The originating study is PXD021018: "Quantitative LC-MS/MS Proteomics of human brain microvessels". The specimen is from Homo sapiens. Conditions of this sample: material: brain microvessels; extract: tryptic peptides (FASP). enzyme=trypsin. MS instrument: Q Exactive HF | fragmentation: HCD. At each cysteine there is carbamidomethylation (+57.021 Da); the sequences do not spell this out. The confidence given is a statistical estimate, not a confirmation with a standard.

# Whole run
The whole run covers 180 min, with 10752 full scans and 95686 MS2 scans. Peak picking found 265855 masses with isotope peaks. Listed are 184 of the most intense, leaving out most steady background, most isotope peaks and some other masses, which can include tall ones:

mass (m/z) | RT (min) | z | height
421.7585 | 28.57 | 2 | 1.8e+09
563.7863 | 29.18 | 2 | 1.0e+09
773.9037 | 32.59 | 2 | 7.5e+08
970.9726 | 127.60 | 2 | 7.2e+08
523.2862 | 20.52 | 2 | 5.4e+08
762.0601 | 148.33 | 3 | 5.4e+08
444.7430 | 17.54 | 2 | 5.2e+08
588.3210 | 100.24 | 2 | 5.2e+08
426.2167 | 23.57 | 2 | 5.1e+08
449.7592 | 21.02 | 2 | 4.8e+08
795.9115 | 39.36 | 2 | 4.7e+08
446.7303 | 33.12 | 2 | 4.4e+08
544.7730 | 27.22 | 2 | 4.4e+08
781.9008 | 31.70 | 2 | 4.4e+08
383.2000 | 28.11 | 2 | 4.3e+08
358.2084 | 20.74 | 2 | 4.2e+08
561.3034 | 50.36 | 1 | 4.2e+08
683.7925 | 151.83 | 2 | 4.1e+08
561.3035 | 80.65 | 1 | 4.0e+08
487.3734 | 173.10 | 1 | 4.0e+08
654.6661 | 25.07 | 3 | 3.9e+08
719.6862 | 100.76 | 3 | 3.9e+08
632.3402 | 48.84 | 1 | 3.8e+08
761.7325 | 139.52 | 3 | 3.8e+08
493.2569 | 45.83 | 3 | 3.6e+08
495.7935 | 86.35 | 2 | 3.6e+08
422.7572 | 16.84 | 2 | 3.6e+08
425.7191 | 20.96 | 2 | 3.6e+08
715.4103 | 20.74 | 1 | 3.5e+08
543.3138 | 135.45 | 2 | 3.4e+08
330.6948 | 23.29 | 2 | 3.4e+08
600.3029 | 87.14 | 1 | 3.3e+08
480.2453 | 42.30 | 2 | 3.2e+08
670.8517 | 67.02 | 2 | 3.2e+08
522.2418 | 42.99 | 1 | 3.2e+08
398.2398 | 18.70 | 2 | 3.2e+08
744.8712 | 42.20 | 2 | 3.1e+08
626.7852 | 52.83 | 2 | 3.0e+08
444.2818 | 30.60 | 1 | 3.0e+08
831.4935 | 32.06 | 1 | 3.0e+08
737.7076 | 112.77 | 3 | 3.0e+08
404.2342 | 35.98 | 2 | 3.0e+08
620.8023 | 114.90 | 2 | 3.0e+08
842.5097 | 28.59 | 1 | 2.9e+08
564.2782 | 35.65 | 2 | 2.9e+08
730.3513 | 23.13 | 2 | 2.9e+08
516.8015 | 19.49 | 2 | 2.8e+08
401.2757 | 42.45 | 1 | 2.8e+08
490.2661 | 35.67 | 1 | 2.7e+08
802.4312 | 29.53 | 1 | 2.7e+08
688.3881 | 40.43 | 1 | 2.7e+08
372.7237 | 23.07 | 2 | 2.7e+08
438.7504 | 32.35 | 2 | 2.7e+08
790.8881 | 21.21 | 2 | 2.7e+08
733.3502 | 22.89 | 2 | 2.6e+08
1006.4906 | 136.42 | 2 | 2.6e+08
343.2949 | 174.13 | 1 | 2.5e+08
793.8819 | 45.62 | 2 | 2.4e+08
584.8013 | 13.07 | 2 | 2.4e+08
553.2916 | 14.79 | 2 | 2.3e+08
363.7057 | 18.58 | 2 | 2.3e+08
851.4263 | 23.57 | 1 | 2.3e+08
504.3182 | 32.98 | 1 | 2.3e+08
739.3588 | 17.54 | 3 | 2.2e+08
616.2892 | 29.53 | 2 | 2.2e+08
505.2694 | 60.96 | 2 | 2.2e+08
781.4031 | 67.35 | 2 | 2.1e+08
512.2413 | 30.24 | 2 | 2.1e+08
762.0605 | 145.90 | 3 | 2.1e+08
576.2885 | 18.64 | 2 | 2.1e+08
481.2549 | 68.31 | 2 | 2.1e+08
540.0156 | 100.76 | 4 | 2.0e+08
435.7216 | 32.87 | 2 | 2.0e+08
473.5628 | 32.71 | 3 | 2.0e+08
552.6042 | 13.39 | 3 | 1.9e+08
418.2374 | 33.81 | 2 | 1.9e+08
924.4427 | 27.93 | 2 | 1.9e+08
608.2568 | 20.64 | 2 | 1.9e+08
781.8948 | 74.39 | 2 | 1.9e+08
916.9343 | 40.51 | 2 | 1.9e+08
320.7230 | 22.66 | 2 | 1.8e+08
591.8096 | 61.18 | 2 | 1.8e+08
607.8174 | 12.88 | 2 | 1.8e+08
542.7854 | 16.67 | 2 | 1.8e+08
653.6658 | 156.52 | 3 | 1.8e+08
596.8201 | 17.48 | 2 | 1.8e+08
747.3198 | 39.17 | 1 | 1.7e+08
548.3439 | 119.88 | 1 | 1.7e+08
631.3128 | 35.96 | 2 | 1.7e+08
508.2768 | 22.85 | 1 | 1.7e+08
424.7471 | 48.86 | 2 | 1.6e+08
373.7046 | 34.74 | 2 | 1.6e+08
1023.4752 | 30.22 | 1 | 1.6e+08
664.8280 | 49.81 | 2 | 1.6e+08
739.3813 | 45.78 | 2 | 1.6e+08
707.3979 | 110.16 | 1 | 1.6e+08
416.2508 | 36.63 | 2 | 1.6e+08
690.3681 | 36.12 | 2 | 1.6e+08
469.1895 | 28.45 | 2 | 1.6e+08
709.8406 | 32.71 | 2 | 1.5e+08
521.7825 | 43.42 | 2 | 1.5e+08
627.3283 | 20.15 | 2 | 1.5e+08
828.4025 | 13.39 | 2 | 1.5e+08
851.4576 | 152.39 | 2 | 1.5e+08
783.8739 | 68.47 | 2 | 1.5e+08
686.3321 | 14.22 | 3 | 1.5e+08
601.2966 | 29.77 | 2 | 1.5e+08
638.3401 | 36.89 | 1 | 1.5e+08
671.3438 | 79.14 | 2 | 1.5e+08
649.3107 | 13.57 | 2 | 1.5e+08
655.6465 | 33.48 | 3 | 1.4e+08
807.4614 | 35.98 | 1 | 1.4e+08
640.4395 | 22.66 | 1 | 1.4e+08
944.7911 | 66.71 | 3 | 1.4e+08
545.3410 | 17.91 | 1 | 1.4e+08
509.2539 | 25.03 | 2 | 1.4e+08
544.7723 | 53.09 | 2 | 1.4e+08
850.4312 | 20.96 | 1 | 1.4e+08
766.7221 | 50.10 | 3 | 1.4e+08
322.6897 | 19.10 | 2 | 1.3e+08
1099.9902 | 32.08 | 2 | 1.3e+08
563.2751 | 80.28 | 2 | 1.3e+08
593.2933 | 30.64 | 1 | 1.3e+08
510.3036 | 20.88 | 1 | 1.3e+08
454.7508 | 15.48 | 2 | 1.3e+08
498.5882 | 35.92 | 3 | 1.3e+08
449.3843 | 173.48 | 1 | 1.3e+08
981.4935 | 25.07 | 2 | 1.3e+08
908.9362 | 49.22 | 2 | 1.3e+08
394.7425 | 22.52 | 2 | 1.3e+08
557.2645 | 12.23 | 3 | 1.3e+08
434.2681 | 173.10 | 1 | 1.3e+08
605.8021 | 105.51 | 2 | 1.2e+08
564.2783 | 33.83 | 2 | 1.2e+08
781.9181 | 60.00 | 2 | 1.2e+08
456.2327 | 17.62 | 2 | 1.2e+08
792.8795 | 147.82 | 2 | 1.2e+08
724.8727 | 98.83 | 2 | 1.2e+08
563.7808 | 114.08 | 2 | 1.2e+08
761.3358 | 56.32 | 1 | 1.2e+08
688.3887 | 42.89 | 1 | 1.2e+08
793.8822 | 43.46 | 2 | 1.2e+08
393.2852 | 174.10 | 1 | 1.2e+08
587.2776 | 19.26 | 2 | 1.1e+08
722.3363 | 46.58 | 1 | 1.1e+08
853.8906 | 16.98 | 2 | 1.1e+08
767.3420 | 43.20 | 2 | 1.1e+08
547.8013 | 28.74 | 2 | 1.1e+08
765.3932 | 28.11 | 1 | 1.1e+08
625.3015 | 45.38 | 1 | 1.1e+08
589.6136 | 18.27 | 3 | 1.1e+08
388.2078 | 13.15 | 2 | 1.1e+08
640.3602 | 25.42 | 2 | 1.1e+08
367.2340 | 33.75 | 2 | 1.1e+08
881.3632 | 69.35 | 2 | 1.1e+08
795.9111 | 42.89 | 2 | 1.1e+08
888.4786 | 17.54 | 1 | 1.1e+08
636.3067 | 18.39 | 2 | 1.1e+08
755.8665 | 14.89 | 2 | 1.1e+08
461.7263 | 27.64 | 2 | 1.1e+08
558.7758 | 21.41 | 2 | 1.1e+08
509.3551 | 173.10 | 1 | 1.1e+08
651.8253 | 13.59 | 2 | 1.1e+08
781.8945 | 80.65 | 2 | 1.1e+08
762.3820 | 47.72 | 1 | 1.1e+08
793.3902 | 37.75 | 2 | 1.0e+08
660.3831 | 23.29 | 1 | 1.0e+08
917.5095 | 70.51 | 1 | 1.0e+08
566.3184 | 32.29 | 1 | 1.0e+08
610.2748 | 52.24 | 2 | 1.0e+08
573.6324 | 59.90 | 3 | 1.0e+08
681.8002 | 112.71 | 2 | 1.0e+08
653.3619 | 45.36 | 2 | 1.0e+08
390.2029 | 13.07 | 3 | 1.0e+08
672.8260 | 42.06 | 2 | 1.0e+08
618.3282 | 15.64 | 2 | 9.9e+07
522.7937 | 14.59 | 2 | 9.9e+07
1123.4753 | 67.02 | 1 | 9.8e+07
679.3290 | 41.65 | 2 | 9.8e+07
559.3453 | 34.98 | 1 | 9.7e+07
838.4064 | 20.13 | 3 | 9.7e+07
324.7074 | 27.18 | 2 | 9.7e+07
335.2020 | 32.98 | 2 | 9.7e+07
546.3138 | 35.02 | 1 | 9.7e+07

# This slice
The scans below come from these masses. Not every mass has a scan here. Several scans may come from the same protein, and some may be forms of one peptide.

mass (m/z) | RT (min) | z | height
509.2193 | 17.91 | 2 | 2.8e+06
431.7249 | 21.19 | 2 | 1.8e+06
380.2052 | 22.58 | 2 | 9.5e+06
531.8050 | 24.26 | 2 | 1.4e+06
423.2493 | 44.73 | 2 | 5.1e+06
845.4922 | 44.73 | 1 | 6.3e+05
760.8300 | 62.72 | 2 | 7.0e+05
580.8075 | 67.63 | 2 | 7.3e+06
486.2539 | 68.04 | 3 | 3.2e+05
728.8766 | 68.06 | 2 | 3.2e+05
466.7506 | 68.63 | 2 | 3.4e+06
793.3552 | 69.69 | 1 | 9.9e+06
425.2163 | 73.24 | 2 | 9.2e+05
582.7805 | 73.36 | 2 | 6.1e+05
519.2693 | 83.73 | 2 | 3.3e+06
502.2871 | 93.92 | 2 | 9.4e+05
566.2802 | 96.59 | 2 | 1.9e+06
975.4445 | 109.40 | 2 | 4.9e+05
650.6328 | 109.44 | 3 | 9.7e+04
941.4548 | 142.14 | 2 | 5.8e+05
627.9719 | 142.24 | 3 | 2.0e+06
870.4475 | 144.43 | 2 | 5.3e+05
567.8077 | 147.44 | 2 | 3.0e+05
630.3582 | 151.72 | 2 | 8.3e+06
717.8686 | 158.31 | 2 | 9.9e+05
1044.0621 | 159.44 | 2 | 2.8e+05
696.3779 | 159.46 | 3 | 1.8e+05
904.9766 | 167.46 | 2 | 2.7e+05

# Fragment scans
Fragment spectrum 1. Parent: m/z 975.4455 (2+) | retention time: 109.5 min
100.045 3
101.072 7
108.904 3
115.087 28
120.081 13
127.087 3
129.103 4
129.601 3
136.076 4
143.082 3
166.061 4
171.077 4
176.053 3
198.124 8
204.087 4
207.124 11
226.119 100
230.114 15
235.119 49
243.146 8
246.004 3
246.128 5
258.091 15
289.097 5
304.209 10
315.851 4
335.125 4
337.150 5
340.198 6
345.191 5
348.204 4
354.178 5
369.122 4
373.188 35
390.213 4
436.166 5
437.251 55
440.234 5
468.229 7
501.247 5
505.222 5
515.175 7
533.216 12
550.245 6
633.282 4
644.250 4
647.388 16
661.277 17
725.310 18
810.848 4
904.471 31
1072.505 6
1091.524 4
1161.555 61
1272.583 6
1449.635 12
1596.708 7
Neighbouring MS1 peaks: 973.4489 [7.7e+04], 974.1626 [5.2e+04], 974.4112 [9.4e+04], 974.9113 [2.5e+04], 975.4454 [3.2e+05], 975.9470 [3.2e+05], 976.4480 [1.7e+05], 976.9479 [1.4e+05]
Peak labels: {"y3 +HLA": 340.198, "y4 +P": 437.251, "y6 +PL": 647.388, "y8 +PC": 904.471, "y10 +PC": 1161.555, "y12 +CQ": 1449.635, "y13 +F": 1596.708, "b3 +GAP": 226.119, "b4 +Q": 354.178, "b5 +F": 501.247, "b6 +C": 661.277, "y11-NH3": 1272.583, "b4-NH3": 337.150, "b6-NH3": 644.250, "a2": 101.072, "a3": 198.124, "a6": 633.282, "internal-PH-CO": 207.124, "internal-PH": 235.119, "internal-PC": 258.091, "internal-CQ": 289.097, "internal-LPH": 348.204, "internal-PQF": 373.188, "internal-QFC": 436.166, "internal-PCPL": 468.229, "internal-PCPC": 515.175, "internal-PQFC": 533.216, "internal-PCPCPL": 725.310, "immonium F": 120.081}
Proposed peptide: GAPQFCQPCPCPLPHLA
P(correct): 99%

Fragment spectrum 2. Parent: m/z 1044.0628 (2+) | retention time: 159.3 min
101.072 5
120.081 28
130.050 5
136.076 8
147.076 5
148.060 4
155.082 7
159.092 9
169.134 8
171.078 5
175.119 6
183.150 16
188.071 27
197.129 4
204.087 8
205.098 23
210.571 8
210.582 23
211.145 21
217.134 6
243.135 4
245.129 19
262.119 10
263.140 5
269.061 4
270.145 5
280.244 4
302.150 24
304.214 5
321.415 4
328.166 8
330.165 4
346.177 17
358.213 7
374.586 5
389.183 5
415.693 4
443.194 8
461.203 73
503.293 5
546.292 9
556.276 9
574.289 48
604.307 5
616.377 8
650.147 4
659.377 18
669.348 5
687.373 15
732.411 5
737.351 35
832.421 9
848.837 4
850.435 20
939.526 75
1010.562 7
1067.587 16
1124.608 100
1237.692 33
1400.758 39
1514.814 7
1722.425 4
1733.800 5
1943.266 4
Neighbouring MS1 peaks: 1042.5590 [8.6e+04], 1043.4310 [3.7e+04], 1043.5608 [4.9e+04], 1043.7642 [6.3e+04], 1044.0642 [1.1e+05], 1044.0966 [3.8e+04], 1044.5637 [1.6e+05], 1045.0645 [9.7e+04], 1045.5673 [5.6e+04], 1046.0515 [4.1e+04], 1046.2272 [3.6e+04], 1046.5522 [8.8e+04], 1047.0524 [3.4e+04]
Peak labels: {"y1 +R": 175.119, "y4 +LQS": 503.293, "y5 +I": 616.377, "y8 +PPE": 939.526, "y9 +A": 1010.562, "y10 +G": 1067.587, "y11 +G": 1124.608, "y12 +I": 1237.692, "y13 +Y": 1400.758, "b2 +IP": 211.145, "b3 +F": 358.213, "b5 +TD": 574.289, "b6 +I": 687.373, "b7 +Y": 850.435, "b5-H2O": 556.276, "b7-H2O": 832.421, "a2": 183.150, "a5": 546.292, "a6": 659.377, "internal-PF-CO": 217.134, "internal-EI": 243.135, "internal-PF": 245.129, "internal-PFT-H2O": 328.166, "internal-TDI": 330.165, "internal-PFT": 346.177, "internal-PFTD": 461.203, "internal-PFTDIY": 737.351, "immonium Q": 101.072, "immonium F": 120.081, "immonium Y": 136.076}
Proposed peptide: IPFTDIYIGGAPPEILQSR
P(correct): 99%

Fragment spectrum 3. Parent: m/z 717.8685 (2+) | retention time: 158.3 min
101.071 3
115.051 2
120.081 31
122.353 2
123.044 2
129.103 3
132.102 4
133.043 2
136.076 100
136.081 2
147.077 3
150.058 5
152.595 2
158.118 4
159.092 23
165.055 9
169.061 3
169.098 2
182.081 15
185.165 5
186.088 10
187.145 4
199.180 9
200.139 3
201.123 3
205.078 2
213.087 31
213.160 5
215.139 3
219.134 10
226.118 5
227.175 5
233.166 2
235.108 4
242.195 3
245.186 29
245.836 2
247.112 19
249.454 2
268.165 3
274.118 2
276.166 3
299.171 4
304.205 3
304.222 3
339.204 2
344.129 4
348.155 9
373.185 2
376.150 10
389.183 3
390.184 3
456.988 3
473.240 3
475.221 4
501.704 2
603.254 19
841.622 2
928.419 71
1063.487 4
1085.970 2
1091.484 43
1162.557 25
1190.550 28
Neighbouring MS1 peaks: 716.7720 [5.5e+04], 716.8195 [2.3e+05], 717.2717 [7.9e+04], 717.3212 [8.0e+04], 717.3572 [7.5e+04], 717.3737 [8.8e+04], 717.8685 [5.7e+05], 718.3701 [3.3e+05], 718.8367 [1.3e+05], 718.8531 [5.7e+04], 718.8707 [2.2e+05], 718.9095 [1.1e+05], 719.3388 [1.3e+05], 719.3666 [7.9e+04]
Peak labels: {"y1 +L": 132.102, "y2 +L": 245.186, "b5": 603.254, "b8 +LPD": 928.419, "b9 +Y": 1091.484, "b10 +V": 1190.550, "y2-H2O": 227.175, "a9": 1063.487, "a10": 1162.557, "internal-VL-CO": 185.165, "internal-PD": 213.087, "internal-VL": 213.160, "internal-PDY": 376.150, "internal-PDYV": 475.221, "immonium Y": 136.076}
Proposed peptide: RDAMELPDYVLL
P(correct): 65%

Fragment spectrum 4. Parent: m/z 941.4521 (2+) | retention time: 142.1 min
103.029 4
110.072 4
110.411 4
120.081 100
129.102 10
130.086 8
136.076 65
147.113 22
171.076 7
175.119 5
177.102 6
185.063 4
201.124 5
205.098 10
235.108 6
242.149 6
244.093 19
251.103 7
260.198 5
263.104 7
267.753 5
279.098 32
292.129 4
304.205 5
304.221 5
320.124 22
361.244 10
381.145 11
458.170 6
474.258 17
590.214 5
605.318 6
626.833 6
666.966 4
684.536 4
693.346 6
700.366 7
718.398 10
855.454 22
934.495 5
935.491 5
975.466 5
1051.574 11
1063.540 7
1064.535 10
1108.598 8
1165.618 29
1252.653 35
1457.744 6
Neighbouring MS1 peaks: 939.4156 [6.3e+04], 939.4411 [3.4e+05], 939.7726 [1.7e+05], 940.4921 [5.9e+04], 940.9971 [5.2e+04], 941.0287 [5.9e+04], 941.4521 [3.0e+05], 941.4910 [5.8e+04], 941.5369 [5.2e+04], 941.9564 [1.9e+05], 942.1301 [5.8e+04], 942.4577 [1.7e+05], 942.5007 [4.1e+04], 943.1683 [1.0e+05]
Peak labels: {"y1 +K": 147.113, "y2 +L": 260.198, "y3 +T": 361.244, "y5 +ED": 605.318, "y6 +L": 718.398, "y7 +H": 855.454, "y9 +PV": 1051.574, "y10 +G": 1108.598, "y11 +G": 1165.618, "y12 +S": 1252.653, "y12 2+": 626.833, "y13 2+ +F": 700.366, "b2 +YD": 279.098, "y1-H2O": 129.102, "y1-NH3": 130.086, "a2": 251.103, "internal-FG-CO": 177.102, "internal-FG": 205.098, "internal-FS": 235.108, "internal-DF": 263.104, "internal-GFS": 292.129, "internal-DFG": 320.124, "immonium H": 110.072, "immonium F": 120.081, "immonium Y": 136.076}
Proposed peptide: YDFGFSGGPVHLEDTLK
P(correct): 99%

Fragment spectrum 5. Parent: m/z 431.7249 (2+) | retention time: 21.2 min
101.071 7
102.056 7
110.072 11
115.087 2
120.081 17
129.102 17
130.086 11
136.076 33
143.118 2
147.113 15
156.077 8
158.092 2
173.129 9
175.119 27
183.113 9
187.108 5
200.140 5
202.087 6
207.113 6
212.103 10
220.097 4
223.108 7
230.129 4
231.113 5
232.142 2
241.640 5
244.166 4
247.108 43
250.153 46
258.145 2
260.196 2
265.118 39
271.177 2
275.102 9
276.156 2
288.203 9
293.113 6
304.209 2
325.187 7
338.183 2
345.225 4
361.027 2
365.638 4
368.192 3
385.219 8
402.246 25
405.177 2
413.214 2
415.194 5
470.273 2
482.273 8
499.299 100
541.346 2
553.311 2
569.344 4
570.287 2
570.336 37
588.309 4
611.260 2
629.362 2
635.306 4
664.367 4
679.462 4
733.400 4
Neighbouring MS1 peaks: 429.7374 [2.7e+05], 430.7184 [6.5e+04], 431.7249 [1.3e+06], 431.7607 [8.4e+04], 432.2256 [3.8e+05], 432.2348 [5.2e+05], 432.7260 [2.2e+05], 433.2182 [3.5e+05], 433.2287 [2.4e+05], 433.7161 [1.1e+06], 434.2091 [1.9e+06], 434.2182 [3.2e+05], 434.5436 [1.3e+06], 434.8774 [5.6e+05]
Peak labels: {"y1 +R": 175.119, "y2 +L": 288.203, "y3 +N": 402.246, "y4 +P": 499.299, "y4 2+": 250.153, "y5 +A": 570.336, "y6 +Y": 733.400, "b2 +EY": 293.113, "y1-NH3": 158.092, "y2-NH3": 271.177, "y3-NH3": 385.219, "y4-NH3": 482.273, "y4-NH3 2+": 241.640, "y5-NH3": 553.311, "b2-H2O": 275.102, "a1": 102.056, "a2": 265.118, "internal-PN": 212.103, "internal-PNL": 325.187, "immonium Y": 136.076}
Proposed peptide: EYAPNLR
P(correct): 99%

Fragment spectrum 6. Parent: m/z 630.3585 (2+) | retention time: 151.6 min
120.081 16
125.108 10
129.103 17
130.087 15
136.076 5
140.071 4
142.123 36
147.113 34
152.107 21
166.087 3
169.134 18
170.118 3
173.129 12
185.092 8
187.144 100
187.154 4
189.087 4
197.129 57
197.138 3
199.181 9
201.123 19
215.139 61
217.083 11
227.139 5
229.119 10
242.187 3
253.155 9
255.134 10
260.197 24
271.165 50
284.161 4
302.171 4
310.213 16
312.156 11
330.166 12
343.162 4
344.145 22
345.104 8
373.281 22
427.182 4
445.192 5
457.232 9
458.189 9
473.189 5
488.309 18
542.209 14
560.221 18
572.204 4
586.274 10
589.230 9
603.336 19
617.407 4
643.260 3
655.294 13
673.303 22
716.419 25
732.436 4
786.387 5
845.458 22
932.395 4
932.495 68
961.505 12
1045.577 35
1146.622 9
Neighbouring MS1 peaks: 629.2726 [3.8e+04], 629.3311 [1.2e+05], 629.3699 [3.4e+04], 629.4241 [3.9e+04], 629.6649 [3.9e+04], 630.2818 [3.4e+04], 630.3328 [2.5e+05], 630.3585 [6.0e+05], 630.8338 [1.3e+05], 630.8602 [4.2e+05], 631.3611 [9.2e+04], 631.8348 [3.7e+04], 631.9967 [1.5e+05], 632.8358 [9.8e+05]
Peak labels: {"y1 +K": 147.113, "y2 +I": 260.197, "y3 +I": 373.281, "y4 +D": 488.309, "y5 +D": 603.336, "y5 2+": 302.171, "y6 +L": 716.419, "y7 +E": 845.458, "y8 +S": 932.495, "y9 +L": 1045.577, "y10 +T": 1146.622, "b2 +LT": 215.139, "y1-H2O": 129.103, "y1-NH3": 130.087, "y2-H2O": 242.187, "b2-H2O": 197.129, "b3-H2O": 310.213, "a2": 187.144, "internal-LS-CO": 173.129, "internal-SE-CO": 189.087, "internal-LS": 201.123, "internal-SE": 217.083, "internal-LD": 229.119, "internal-LSE-H2O": 312.156, "internal-LSE": 330.166, "internal-LDD": 344.145, "internal-SELD": 445.192, "internal-LDDI": 457.232, "internal-ELDD": 473.189}
Proposed peptide: LTLSELDDIIK
P(correct): 99%

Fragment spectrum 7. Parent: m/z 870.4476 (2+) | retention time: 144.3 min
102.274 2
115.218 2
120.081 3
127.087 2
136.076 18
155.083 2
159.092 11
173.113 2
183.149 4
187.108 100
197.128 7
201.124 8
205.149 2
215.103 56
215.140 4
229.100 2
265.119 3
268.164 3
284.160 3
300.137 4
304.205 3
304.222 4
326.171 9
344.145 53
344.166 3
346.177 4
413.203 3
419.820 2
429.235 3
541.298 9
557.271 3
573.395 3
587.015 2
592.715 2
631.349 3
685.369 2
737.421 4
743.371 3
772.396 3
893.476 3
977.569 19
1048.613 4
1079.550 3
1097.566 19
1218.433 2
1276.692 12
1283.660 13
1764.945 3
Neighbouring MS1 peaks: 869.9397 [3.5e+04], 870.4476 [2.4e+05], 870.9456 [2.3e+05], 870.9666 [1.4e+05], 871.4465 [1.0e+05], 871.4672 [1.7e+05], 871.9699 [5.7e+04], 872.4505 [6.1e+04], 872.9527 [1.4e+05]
Peak labels: {"y2 +PA": 187.108, "y7": 743.371, "y12": 1283.660, "b2 +DV": 215.103, "b3 +E": 344.145, "internal-PV": 197.128, "internal-PVS": 284.160, "internal-PLD": 326.171, "internal-PLDS": 413.203, "internal-PLDSK": 541.298, "internal-PVSSW": 557.271, "immonium W": 159.092}
Proposed peptide: DVEIPLDSKPVSSWPA
P(correct): 40%

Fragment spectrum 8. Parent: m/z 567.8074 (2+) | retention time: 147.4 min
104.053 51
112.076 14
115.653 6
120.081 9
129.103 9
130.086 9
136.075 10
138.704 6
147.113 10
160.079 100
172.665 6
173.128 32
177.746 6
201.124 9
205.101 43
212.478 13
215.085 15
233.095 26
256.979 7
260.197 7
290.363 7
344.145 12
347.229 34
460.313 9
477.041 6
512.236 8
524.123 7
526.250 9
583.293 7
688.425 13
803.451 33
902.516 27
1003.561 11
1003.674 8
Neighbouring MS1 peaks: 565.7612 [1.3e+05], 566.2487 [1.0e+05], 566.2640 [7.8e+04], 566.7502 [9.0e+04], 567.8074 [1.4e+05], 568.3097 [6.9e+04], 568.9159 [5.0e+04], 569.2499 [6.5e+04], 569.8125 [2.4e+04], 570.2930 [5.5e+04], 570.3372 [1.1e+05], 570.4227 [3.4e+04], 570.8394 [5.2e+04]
Peak labels: {"y1 +K": 147.113, "y2 +L": 260.197, "y3 +S": 347.229, "y4 +L": 460.313, "y6 +DL": 688.425, "y7 +D": 803.451, "y8 +V": 902.516, "y9 +T": 1003.561, "b2 +MT": 233.095, "y1-H2O": 129.103, "y1-NH3": 130.086, "b2-H2O": 215.085, "a2": 205.101, "internal-TV-CO": 173.128, "internal-TV": 201.124, "internal-DDL": 344.145, "immonium M": 104.053}
Proposed peptide: MTVDDLLSLK
P(correct): 99%

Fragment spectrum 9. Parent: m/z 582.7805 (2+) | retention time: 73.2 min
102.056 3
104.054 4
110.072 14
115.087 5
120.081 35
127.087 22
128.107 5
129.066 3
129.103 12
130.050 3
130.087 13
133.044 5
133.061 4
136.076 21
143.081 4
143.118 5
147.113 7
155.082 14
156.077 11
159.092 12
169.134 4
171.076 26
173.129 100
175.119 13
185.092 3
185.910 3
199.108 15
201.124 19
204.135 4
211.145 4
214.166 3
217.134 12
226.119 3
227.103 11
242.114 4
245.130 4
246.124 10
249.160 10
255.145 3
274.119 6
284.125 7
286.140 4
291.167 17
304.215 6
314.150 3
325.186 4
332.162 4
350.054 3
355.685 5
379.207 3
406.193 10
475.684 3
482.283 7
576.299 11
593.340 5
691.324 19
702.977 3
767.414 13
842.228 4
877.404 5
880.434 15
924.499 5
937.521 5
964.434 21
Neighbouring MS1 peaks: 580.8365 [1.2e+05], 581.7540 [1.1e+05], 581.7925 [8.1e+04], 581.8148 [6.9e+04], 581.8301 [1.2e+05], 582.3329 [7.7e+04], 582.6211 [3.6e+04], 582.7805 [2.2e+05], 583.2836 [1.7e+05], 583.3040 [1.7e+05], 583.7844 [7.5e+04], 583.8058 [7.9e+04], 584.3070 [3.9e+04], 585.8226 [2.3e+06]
Peak labels: {"y1 +K": 147.113, "y2 +G": 204.135, "y3 +S": 291.167, "y4 +D": 406.193, "y6 +GL": 576.299, "y7 +D": 691.324, "y8 +W": 877.404, "y9 +S": 964.434, "b2 +SI": 201.124, "y1-H2O": 129.103, "y1-NH3": 130.087, "a2": 173.129, "internal-DGL": 286.140, "immonium W": 159.092}
Proposed peptide: SISWDGLDSGK
P(correct): 99%

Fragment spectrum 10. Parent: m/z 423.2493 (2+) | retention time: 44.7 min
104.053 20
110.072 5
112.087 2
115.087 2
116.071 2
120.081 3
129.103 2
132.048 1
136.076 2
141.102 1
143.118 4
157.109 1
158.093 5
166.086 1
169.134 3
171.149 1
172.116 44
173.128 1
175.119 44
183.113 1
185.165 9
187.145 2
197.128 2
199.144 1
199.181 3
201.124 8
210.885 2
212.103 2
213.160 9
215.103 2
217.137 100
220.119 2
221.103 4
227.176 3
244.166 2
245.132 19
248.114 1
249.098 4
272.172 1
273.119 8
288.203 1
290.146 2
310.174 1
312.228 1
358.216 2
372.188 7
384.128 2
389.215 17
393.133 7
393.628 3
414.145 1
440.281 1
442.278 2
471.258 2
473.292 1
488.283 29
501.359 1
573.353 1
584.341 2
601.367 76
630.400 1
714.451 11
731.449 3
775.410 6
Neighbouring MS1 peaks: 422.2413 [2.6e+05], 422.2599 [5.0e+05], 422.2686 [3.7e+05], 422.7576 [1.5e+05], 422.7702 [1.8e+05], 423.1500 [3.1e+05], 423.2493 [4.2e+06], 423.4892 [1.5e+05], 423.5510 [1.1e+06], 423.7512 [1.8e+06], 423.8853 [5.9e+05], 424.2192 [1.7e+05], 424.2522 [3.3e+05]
Peak labels: {"y1 +R": 175.119, "y2 +D": 290.146, "y3 +V": 389.215, "y4 +V": 488.283, "y5 +L": 601.367, "y6 +I": 714.451, "b2 +MI": 245.132, "b3 +L": 358.216, "y1-H2O": 157.109, "y1-NH3": 158.093, "y2-NH3": 273.119, "y3-NH3": 372.188, "y4-NH3": 471.258, "y5-NH3": 584.341, "a2": 217.137, "internal-VV-CO": 171.149, "internal-LV-CO": 185.165, "internal-VV": 199.144, "internal-IL-CO": 199.181, "internal-LV": 213.160, "internal-VD": 215.103, "internal-IL": 227.176, "internal-LVV": 312.228, "immonium M": 104.053, "immonium R-NH3": 112.087}
Proposed peptide: MILVVDR
P(correct): 99%

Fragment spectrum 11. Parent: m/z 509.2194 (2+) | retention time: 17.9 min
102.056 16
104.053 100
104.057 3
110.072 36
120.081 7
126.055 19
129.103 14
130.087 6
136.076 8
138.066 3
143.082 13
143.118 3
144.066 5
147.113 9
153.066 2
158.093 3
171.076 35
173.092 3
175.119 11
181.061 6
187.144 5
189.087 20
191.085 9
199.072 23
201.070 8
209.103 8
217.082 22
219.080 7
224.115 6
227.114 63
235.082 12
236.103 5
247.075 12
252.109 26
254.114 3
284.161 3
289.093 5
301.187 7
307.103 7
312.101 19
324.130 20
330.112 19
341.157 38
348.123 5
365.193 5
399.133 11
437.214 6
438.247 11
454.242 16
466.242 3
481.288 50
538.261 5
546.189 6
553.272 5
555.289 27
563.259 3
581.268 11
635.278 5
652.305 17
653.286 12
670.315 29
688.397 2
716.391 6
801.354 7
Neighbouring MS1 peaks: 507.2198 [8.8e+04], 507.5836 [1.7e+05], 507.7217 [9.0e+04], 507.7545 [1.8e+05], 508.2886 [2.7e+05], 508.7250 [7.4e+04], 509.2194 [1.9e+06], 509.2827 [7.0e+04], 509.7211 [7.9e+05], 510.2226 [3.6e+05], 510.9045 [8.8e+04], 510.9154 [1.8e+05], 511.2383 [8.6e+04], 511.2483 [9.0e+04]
Peak labels: {"y2 +HA": 227.114, "y3 +N": 341.157, "y4 +I": 454.242, "y5 +T": 555.289, "y6 +D": 670.315, "y7 +M": 801.354, "b2 +ES": 217.082, "b3 +M": 348.123, "y2-H2O": 209.103, "y3-NH3": 324.130, "y4-NH3": 437.214, "y5-NH3": 538.261, "y6-H2O": 652.305, "y6-NH3": 653.286, "b2-H2O": 199.072, "b3-H2O": 330.112, "b5-H2O": 546.189, "a1": 102.056, "a2": 189.087, "internal-SM-CO": 191.085, "internal-SM-H2O": 201.070, "internal-SM": 219.080, "internal-NH-CO": 224.115, "internal-MD": 247.075, "internal-NH": 252.109, "internal-INH": 365.193, "internal-TINH": 466.242, "immonium M": 104.053, "immonium H": 110.072}
Proposed peptide: ESMDTINHA
P(correct): 99%

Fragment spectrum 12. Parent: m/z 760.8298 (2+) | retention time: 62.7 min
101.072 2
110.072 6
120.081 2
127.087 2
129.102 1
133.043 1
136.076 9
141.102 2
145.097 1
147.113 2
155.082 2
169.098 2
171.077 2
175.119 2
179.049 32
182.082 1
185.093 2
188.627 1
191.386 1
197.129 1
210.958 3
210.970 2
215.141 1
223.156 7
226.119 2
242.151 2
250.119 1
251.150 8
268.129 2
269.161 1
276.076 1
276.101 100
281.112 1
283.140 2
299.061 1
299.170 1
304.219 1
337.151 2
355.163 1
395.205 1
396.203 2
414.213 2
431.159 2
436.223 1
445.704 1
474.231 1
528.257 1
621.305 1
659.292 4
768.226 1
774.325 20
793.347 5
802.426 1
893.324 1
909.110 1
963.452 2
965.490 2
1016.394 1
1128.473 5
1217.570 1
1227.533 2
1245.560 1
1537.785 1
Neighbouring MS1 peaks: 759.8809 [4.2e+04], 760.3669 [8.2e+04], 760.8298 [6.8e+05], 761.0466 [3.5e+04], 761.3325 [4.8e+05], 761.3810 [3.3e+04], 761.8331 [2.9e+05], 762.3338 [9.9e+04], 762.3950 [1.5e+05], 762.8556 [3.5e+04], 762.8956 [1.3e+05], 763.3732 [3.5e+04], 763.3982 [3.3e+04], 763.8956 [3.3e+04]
Peak labels: {"y1 +C": 179.049, "y2 +P": 276.101, "b2 +HI": 251.150, "b3 +Y": 414.213, "b4 +N": 528.257, "b5 +M": 659.292, "b6 +D": 774.325, "b11": 1245.560, "b3-H2O": 396.203, "b10-H2O": 1128.473, "a2": 223.156, "a11": 1217.570, "internal-PS": 185.093, "internal-VP": 197.129, "internal-MDPS": 431.159, "immonium H": 110.072, "immonium C(cam)": 133.043, "immonium Y": 136.076}
Proposed peptide: HIYNMDPSTSVPC
P(correct): 99%

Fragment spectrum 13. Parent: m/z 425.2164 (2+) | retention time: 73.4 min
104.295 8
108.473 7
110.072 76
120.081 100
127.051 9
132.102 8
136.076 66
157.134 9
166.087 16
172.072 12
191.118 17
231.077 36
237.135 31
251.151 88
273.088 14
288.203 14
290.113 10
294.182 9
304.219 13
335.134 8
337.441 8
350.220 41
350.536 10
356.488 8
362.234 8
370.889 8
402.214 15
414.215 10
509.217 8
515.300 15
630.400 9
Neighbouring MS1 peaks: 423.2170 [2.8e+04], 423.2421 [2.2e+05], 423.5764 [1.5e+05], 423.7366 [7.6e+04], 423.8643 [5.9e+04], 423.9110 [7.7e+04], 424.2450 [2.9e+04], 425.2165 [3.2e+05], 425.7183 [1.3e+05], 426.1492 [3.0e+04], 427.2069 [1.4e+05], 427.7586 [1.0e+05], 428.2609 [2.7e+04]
Peak labels: {"y1 +F": 166.087, "y3 +HV": 402.214, "y4 +L": 515.300, "b2 +NG": 172.072, "b3 +Y": 335.134, "internal-HV": 237.135, "internal-LH": 251.151, "internal-LHV": 350.220, "internal-YLH": 414.215, "immonium H": 110.072, "immonium F": 120.081, "immonium Y": 136.076}
Proposed peptide: NGYLHVF
P(correct): 30%

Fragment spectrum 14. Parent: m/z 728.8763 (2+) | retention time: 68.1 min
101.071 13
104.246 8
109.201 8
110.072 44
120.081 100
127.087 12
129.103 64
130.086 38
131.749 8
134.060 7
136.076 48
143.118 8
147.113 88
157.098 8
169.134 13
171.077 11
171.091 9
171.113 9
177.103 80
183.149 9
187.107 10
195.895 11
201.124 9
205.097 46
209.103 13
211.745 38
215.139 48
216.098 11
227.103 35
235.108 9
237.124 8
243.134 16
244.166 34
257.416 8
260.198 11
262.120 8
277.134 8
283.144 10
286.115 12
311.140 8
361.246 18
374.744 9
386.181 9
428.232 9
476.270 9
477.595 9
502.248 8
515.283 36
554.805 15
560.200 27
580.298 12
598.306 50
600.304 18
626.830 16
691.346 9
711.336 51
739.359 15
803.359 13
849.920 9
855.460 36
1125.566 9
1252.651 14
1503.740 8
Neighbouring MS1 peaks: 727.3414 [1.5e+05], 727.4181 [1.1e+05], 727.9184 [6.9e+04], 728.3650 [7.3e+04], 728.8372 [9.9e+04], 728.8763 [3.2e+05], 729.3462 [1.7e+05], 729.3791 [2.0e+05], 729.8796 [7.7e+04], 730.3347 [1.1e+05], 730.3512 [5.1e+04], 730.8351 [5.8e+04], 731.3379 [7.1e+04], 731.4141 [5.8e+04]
Compared with scan 4, the neutral mass is about 425.15 Da lighter. Shared peaks include scan 4's y1, y2, y3, y7, y12 and y12 2+.
Peak labels: {"y1 +K": 147.113, "y2 +L": 260.198, "y3 +T": 361.246, "y4 +D": 476.270, "y7 +HLE": 855.460, "y7 2+": 428.232, "y10 2+ +GPV": 554.805, "y12 +SG": 1252.651, "y12 2+": 626.830, "b2 +GF": 205.097, "b8": 739.359, "y1-H2O": 129.103, "y1-NH3": 130.086, "a2": 177.103, "internal-TL": 215.139, "internal-FS": 235.108, "internal-LE": 243.134, "internal-PVHLED": 691.346, "immonium H": 110.072, "immonium F": 120.081}
Proposed peptide: GFSGGPVHLEDTLK
P(correct): 99%

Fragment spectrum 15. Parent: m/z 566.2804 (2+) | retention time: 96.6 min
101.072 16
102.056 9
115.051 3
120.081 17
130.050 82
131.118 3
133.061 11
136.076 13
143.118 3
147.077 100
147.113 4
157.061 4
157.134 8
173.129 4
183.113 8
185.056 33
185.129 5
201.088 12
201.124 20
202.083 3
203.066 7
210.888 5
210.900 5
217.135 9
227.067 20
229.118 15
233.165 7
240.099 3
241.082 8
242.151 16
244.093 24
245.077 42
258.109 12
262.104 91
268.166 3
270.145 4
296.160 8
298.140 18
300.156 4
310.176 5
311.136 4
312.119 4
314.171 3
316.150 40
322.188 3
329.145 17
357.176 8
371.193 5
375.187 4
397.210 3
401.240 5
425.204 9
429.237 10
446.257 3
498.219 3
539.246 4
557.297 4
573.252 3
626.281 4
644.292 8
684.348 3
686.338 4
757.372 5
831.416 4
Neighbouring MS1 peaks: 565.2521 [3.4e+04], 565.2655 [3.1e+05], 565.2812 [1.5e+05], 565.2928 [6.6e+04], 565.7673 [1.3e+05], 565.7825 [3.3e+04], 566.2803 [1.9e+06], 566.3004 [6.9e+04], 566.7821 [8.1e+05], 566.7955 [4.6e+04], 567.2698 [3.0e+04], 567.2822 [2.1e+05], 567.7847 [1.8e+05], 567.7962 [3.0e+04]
Peak labels: {"y1 +Q": 147.077, "y2 +D": 262.104, "y3 +L": 375.187, "b2 +LS": 201.124, "b3 +D": 316.150, "b4 +L": 429.237, "b5 +Q": 557.297, "b6 +E": 686.338, "b7 +A": 757.372, "y1-NH3": 130.050, "y2-H2O": 244.093, "y2-NH3": 245.077, "y3-H2O": 357.176, "b2-H2O": 183.113, "b3-H2O": 298.140, "a2": 173.129, "a4": 401.240, "internal-AL-CO": 157.134, "internal-SD-H2O": 185.056, "internal-AL": 185.129, "internal-EA": 201.088, "internal-SD": 203.066, "internal-DL": 229.118, "internal-QE-H2O": 240.099, "internal-LQ": 242.151, "internal-QE": 258.109, "internal-EAL-H2O": 296.160, "internal-ALD": 300.156, "internal-QEA-H2O": 311.136, "internal-EAL": 314.171, "internal-QEA": 329.145, "internal-LQE": 371.193, "immonium Q": 101.072, "immonium E": 102.056}
Proposed peptide: LSDLQEALDQ
P(correct): 99%

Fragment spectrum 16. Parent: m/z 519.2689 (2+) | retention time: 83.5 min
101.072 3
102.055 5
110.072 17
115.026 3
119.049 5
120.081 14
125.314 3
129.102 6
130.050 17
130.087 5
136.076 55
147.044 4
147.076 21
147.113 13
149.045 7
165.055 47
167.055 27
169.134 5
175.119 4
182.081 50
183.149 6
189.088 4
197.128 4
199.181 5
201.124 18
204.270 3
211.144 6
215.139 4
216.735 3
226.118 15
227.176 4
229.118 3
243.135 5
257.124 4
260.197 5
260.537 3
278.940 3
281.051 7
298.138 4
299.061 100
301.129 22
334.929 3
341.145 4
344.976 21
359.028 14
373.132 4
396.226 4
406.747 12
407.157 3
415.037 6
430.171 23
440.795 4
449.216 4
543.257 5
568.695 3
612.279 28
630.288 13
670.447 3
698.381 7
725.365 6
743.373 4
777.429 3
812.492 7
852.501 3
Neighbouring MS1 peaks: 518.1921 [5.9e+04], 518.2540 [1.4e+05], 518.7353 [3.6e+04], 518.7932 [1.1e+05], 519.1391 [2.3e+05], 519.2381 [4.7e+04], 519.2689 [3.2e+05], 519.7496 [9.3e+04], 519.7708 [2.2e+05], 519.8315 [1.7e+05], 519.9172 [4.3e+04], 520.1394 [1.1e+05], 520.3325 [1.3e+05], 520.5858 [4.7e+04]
Peak labels: {"y1 +Y": 182.081, "b2 +YH": 301.129, "b3 +E": 430.171, "b4 +I": 543.257, "b5 +S": 630.288, "b6 +I": 743.373, "b5-H2O": 612.279, "b6-H2O": 725.365, "immonium E": 102.055, "immonium H": 110.072, "immonium Y": 136.076}
Proposed peptide: YHEISIIY
P(correct): 99%

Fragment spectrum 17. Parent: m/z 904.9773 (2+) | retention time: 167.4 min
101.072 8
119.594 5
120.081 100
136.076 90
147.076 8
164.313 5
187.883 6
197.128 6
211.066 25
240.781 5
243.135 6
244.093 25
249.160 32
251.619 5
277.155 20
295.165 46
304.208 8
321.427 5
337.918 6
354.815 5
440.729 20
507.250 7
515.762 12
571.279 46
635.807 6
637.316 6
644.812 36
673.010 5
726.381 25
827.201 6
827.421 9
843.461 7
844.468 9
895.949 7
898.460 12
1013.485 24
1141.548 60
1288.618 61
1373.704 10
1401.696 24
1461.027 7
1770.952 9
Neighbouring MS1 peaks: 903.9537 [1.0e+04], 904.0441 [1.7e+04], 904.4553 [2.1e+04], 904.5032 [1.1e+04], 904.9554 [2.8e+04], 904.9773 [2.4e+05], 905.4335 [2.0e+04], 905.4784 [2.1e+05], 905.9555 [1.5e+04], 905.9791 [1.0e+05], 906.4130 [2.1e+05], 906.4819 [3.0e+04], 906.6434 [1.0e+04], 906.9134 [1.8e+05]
Peak labels: {"y2 +YL": 295.165, "b6": 726.381, "b7 +T": 827.421, "b8 +A": 898.460, "b9 +D": 1013.485, "b9 2+": 507.250, "b10 +Q": 1141.548, "b10 2+": 571.279, "b11 +F": 1288.618, "b11 2+": 644.812, "b12 +I": 1401.696, "y2-H2O": 277.155, "b8-H2O 2+": 440.729, "b11-H2O 2+": 635.807, "a12": 1373.704, "internal-EL": 243.135, "internal-DQ": 244.093, "immonium Q": 101.072, "immonium F": 120.081, "immonium Y": 136.076}
Proposed peptide: RPELTETADQFILYL
P(correct): 99%

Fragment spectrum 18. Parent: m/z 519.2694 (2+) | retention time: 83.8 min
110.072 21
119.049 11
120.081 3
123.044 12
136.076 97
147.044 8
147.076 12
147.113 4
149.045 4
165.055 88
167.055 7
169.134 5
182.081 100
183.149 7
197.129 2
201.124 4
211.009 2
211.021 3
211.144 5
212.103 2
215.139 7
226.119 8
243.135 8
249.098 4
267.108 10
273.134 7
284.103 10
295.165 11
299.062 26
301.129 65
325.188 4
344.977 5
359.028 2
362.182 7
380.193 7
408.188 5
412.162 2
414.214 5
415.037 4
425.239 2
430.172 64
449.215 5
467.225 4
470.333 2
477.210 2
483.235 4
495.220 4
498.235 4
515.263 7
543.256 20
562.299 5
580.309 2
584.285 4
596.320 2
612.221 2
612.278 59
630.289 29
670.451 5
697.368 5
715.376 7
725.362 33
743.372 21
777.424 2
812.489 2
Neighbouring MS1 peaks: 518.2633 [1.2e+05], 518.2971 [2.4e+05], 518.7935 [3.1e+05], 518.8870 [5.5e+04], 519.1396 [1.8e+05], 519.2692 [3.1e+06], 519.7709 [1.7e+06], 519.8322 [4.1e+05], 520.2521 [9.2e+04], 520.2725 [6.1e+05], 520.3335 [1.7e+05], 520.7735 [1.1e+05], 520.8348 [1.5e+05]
Same precursor as scan 16 and at about the same time. Recurring here: scan 16's b2, b3, b4, b5, b6 and y1.
Peak labels: {"y1 +Y": 182.081, "y2 +I": 295.165, "b2 +YH": 301.129, "b3 +E": 430.172, "b4 +I": 543.256, "b5 +S": 630.289, "b6 +I": 743.372, "b3-H2O": 412.162, "b5-H2O": 612.278, "b6-H2O": 725.362, "a2": 273.134, "a4": 515.263, "a6": 715.376, "internal-IS": 201.124, "internal-EI-CO": 215.139, "internal-EI": 243.135, "internal-HE-H2O": 249.098, "internal-HE": 267.108, "internal-HEI-H2O": 362.182, "internal-HEI": 380.193, "internal-HEIS": 467.225, "immonium H": 110.072, "immonium Y": 136.076}
Proposed peptide: YHEISIIY
P(correct): 99%

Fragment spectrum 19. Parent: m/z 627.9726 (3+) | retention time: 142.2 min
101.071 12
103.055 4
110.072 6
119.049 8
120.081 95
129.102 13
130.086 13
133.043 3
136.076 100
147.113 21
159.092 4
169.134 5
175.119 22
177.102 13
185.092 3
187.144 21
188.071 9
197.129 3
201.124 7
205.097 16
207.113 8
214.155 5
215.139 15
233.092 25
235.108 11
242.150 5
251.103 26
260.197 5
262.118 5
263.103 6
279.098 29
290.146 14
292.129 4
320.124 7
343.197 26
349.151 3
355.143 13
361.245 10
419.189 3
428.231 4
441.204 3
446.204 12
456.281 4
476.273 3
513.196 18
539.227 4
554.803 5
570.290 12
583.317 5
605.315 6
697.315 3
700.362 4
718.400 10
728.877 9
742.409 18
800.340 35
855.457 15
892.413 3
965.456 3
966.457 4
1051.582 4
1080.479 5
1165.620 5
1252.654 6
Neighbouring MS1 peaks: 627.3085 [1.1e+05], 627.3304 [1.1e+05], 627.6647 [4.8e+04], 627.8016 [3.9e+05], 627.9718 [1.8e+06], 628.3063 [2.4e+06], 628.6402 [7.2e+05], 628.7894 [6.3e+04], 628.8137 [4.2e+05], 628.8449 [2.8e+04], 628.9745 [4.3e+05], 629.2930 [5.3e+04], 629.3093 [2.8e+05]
The same neutral mass as scan 4, at another charge and at about the same time. Recurring here: scan 4's y3, y5, y6, y7, y9, y11, y12 and y13 2+.
Peak labels: {"y1 +K": 147.113, "y2 +L": 260.197, "y3 +T": 361.245, "y4 +D": 476.273, "y5 +E": 605.315, "y6 +L": 718.400, "y7 +H": 855.457, "y7 2+": 428.231, "y9 +PV": 1051.582, "y10 2+ +G": 554.803, "y11 +G": 1165.620, "y11 2+": 583.317, "y12 +S": 1252.654, "y13 2+ +F": 700.362, "y14 2+ +G": 728.877, "b2 +YD": 279.098, "y1-H2O": 129.102, "y1-NH3": 130.086, "a2": 251.103, "internal-PV-CO": 169.134, "internal-FG-CO": 177.102, "internal-TL-CO": 187.144, "internal-PV": 197.129, "internal-FG": 205.097, "internal-FS-CO": 207.113, "internal-TL": 215.139, "internal-FS": 235.108, "internal-DF": 263.103, "internal-GFS": 292.129, "internal-DFG": 320.124, "internal-GFSG": 349.151, "immonium H": 110.072, "immonium F": 120.081, "immonium Y": 136.076}
Proposed peptide: YDFGFSGGPVHLEDTLK
P(correct): 99%

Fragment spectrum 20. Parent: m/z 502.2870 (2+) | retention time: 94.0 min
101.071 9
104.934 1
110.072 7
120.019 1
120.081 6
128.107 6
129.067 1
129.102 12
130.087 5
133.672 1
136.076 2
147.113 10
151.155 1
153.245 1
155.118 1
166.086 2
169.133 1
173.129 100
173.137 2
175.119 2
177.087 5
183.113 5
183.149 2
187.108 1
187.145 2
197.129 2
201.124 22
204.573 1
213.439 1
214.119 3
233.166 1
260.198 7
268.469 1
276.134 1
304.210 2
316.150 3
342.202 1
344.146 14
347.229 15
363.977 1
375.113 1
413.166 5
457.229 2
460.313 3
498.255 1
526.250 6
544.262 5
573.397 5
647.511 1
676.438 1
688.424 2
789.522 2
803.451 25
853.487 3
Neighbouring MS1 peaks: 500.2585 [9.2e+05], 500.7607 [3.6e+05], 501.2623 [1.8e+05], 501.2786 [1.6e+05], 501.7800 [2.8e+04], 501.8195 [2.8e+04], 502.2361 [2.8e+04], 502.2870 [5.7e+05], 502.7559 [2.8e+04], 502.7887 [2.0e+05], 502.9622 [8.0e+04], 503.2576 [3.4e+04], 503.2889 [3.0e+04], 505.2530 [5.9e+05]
Relative to scan 8, the neutral mass is about 131.04 Da lighter. Shared peaks include that scan's y1, y2, y3, y4, y6 and y7.
Peak labels: {"y1 +K": 147.113, "y2 +L": 260.198, "y3 +S": 347.229, "y4 +L": 460.313, "y5 +L": 573.397, "y6 +D": 688.424, "y7 +D": 803.451, "b2 +TV": 201.124, "b3 +D": 316.150, "b5 +DL": 544.262, "y1-H2O": 129.102, "y1-NH3": 130.087, "b2-H2O": 183.113, "b4-H2O": 413.166, "b5-H2O": 526.250, "a2": 173.129, "internal-DLL": 342.202, "internal-DDL": 344.146, "internal-DDLL": 457.229}
Proposed peptide: TVDDLLSLK
P(correct): 99%

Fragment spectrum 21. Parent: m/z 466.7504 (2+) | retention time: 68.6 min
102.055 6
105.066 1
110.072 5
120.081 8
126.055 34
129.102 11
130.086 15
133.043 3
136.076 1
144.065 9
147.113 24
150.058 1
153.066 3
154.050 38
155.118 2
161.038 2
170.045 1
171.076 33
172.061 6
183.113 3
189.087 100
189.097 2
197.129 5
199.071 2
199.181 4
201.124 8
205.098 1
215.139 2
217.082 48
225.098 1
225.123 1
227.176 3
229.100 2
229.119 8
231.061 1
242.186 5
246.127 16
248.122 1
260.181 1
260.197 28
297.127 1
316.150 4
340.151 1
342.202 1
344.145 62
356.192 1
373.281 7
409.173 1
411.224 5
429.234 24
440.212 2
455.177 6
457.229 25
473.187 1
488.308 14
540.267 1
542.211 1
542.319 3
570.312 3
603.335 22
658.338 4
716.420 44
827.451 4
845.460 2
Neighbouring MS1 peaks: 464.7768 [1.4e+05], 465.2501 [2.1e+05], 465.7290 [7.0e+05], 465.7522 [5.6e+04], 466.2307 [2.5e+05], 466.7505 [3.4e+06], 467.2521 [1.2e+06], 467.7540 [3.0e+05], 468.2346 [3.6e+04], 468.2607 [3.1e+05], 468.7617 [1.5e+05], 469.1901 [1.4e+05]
Against scan 6, the neutral mass is about 327.22 Da lighter. Recurring here: scan 6's y1, y2, y3, y4, y5, y6 and y7.
Peak labels: {"y1 +K": 147.113, "y2 +I": 260.197, "y3 +I": 373.281, "y4 +D": 488.308, "y5 +D": 603.335, "y6 +L": 716.420, "y7 +E": 845.460, "b2 +SE": 217.082, "y1-H2O": 129.102, "y1-NH3": 130.086, "y2-H2O": 242.186, "y7-H2O": 827.451, "b2-H2O": 199.071, "b5-H2O": 542.211, "a2": 189.087, "internal-II-CO": 199.181, "internal-LD-CO": 201.124, "internal-II": 227.176, "internal-LD": 229.119, "internal-DD": 231.061, "internal-DII": 342.202, "internal-LDD": 344.145, "internal-LDDI": 457.229, "internal-ELDD": 473.187, "immonium E": 102.055}
Proposed peptide: SELDDIIK
P(correct): 99%

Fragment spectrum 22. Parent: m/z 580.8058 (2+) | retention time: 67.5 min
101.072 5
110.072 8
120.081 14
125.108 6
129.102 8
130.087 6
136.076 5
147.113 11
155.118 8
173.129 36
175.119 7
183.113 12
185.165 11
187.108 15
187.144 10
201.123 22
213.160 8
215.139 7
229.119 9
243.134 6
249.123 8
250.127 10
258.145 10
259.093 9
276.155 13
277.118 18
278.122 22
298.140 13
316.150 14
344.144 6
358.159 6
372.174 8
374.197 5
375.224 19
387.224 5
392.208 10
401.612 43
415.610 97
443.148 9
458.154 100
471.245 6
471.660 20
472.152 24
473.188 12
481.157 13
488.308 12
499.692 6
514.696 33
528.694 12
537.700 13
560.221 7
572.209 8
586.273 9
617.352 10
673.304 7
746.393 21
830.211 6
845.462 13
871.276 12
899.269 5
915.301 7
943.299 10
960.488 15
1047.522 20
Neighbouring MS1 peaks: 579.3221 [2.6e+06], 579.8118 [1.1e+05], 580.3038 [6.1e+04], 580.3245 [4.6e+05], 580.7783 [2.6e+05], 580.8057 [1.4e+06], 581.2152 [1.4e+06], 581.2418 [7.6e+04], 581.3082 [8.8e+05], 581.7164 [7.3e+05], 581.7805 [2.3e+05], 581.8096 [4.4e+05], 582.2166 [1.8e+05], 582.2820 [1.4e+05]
Peak labels: {"y1 +K": 147.113, "y2 +E": 276.155, "y3 +V": 375.224, "y4 +L": 488.308, "y5 +E": 617.352, "y6 +E": 746.393, "y7 +V": 845.462, "y8 +D": 960.488, "y9 +S": 1047.522, "b2 +LS": 201.123, "b3 +D": 316.150, "b6 +VEE": 673.304, "y1-H2O": 129.102, "y1-NH3": 130.087, "y2-H2O": 258.145, "b2-H2O": 183.113, "b3-H2O": 298.140, "a2": 173.129, "internal-DVE": 344.144, "internal-VEE": 358.159, "internal-EEL": 372.174, "internal-VEEL": 471.245, "internal-DVEE": 473.188}
Proposed peptide: LSDVEELVEK
P(correct): 99%

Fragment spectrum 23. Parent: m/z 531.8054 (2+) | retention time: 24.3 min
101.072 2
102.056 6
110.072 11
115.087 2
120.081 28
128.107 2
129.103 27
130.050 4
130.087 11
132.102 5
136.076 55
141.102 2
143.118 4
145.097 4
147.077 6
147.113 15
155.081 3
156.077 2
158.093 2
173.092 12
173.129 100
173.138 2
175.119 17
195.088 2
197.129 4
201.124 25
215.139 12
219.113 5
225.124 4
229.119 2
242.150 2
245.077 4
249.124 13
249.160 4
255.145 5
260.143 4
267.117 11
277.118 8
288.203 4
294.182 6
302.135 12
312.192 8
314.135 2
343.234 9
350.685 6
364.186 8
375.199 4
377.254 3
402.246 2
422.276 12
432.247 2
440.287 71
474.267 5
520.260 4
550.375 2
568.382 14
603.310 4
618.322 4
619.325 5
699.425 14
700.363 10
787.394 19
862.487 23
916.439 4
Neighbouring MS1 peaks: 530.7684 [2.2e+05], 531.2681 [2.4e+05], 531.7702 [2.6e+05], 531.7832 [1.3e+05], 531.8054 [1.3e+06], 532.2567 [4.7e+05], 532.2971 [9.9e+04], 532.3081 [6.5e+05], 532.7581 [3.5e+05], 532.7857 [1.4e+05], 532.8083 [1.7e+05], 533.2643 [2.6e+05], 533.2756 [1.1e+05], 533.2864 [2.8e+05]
Peak labels: {"y1 +K": 147.113, "y3 +PV": 343.234, "y4 +P": 440.287, "y5 +K": 568.382, "y6 +M": 699.425, "y7 +Y": 862.487, "b2 +SL": 201.124, "b3 +Y": 364.186, "y1-H2O": 129.103, "y1-NH3": 130.087, "y4-H2O": 422.276, "a2": 173.129, "internal-PV": 197.129, "internal-MK": 260.143, "internal-PPV": 294.182, "internal-YMKP": 520.260, "immonium Y": 136.076}
Proposed peptide: SLYMKPPVK
P(correct): 99%

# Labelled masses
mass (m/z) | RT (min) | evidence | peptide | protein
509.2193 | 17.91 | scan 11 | ESMDTINHA | LAMA4
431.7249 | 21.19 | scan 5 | EYAPNLR | PPFIBP1 (or a close relative)
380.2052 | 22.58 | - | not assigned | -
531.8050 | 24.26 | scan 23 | SLYMKPPVK | LAMA4
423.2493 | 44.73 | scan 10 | MILVVDR | LAMA4
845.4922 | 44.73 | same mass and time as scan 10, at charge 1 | MILVVDR | LAMA4
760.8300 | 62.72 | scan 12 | HIYNMDPSTSVPC | LAMA4
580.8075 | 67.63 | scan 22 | LSDVEELVEK | LAMA4
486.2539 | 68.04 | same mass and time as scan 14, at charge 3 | GFSGGPVHLEDTLK | LAMA4
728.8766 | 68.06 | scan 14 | GFSGGPVHLEDTLK | LAMA4
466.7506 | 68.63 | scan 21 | SELDDIIK | LAMA4
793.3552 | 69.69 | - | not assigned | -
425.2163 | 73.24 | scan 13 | NGYLHVF (only a guess) | LAMA4, if the peptide is right
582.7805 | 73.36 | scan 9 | SISWDGLDSGK | PEBP1
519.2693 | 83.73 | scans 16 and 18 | YHEISIIY | LAMA4
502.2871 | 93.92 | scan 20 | TVDDLLSLK | PPFIBP1
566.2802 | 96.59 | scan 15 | LSDLQEALDQ | LAMA4
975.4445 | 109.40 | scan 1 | GAPQFCQPCPCPLPHLA | LAMA4
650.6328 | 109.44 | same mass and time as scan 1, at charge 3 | GAPQFCQPCPCPLPHLA | LAMA4
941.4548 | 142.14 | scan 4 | YDFGFSGGPVHLEDTLK | LAMA4
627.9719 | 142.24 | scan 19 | YDFGFSGGPVHLEDTLK | LAMA4
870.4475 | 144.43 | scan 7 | DVEIPLDSKPVSSWPA (only a guess) | LAMA4, if the peptide is right
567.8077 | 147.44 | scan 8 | MTVDDLLSLK | PPFIBP1
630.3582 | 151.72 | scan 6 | LTLSELDDIIK | LAMA4
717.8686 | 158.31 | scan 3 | RDAMELPDYVLL (uncertain) | PPFIBP1, if the peptide is right
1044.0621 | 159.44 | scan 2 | IPFTDIYIGGAPPEILQSR | LAMA4
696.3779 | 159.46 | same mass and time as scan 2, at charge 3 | IPFTDIYIGGAPPEILQSR | LAMA4
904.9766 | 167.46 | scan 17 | RPELTETADQFILYL | LAMA4

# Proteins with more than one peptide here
- Scans 1, 2, 4, 6, 10, 11, 12, 14, 15, 16, 17, 18, 19, 21, 22 and 23: 14 peptides of Laminin subunit alpha-4 (LAMA4, Q16363). These scans cover residues 124-140, 350-359, 373-381, 485-494, 546-556, 862-885, 1023-1035, 1111-1127, 1136-1143, 1149-1155 and 1168-1186 of its 1823 residues. Scans 7 and 13 may belong here too.
- Scans 5, 8 and 20: 3 peptides of Liprin-beta-1 (PPFIBP1, Q86W92). These scans cover residues 753-762 and 823-829 of its 1011 residues. 1 of the peptides could also come from a close relative. Scan 3 may belong here too.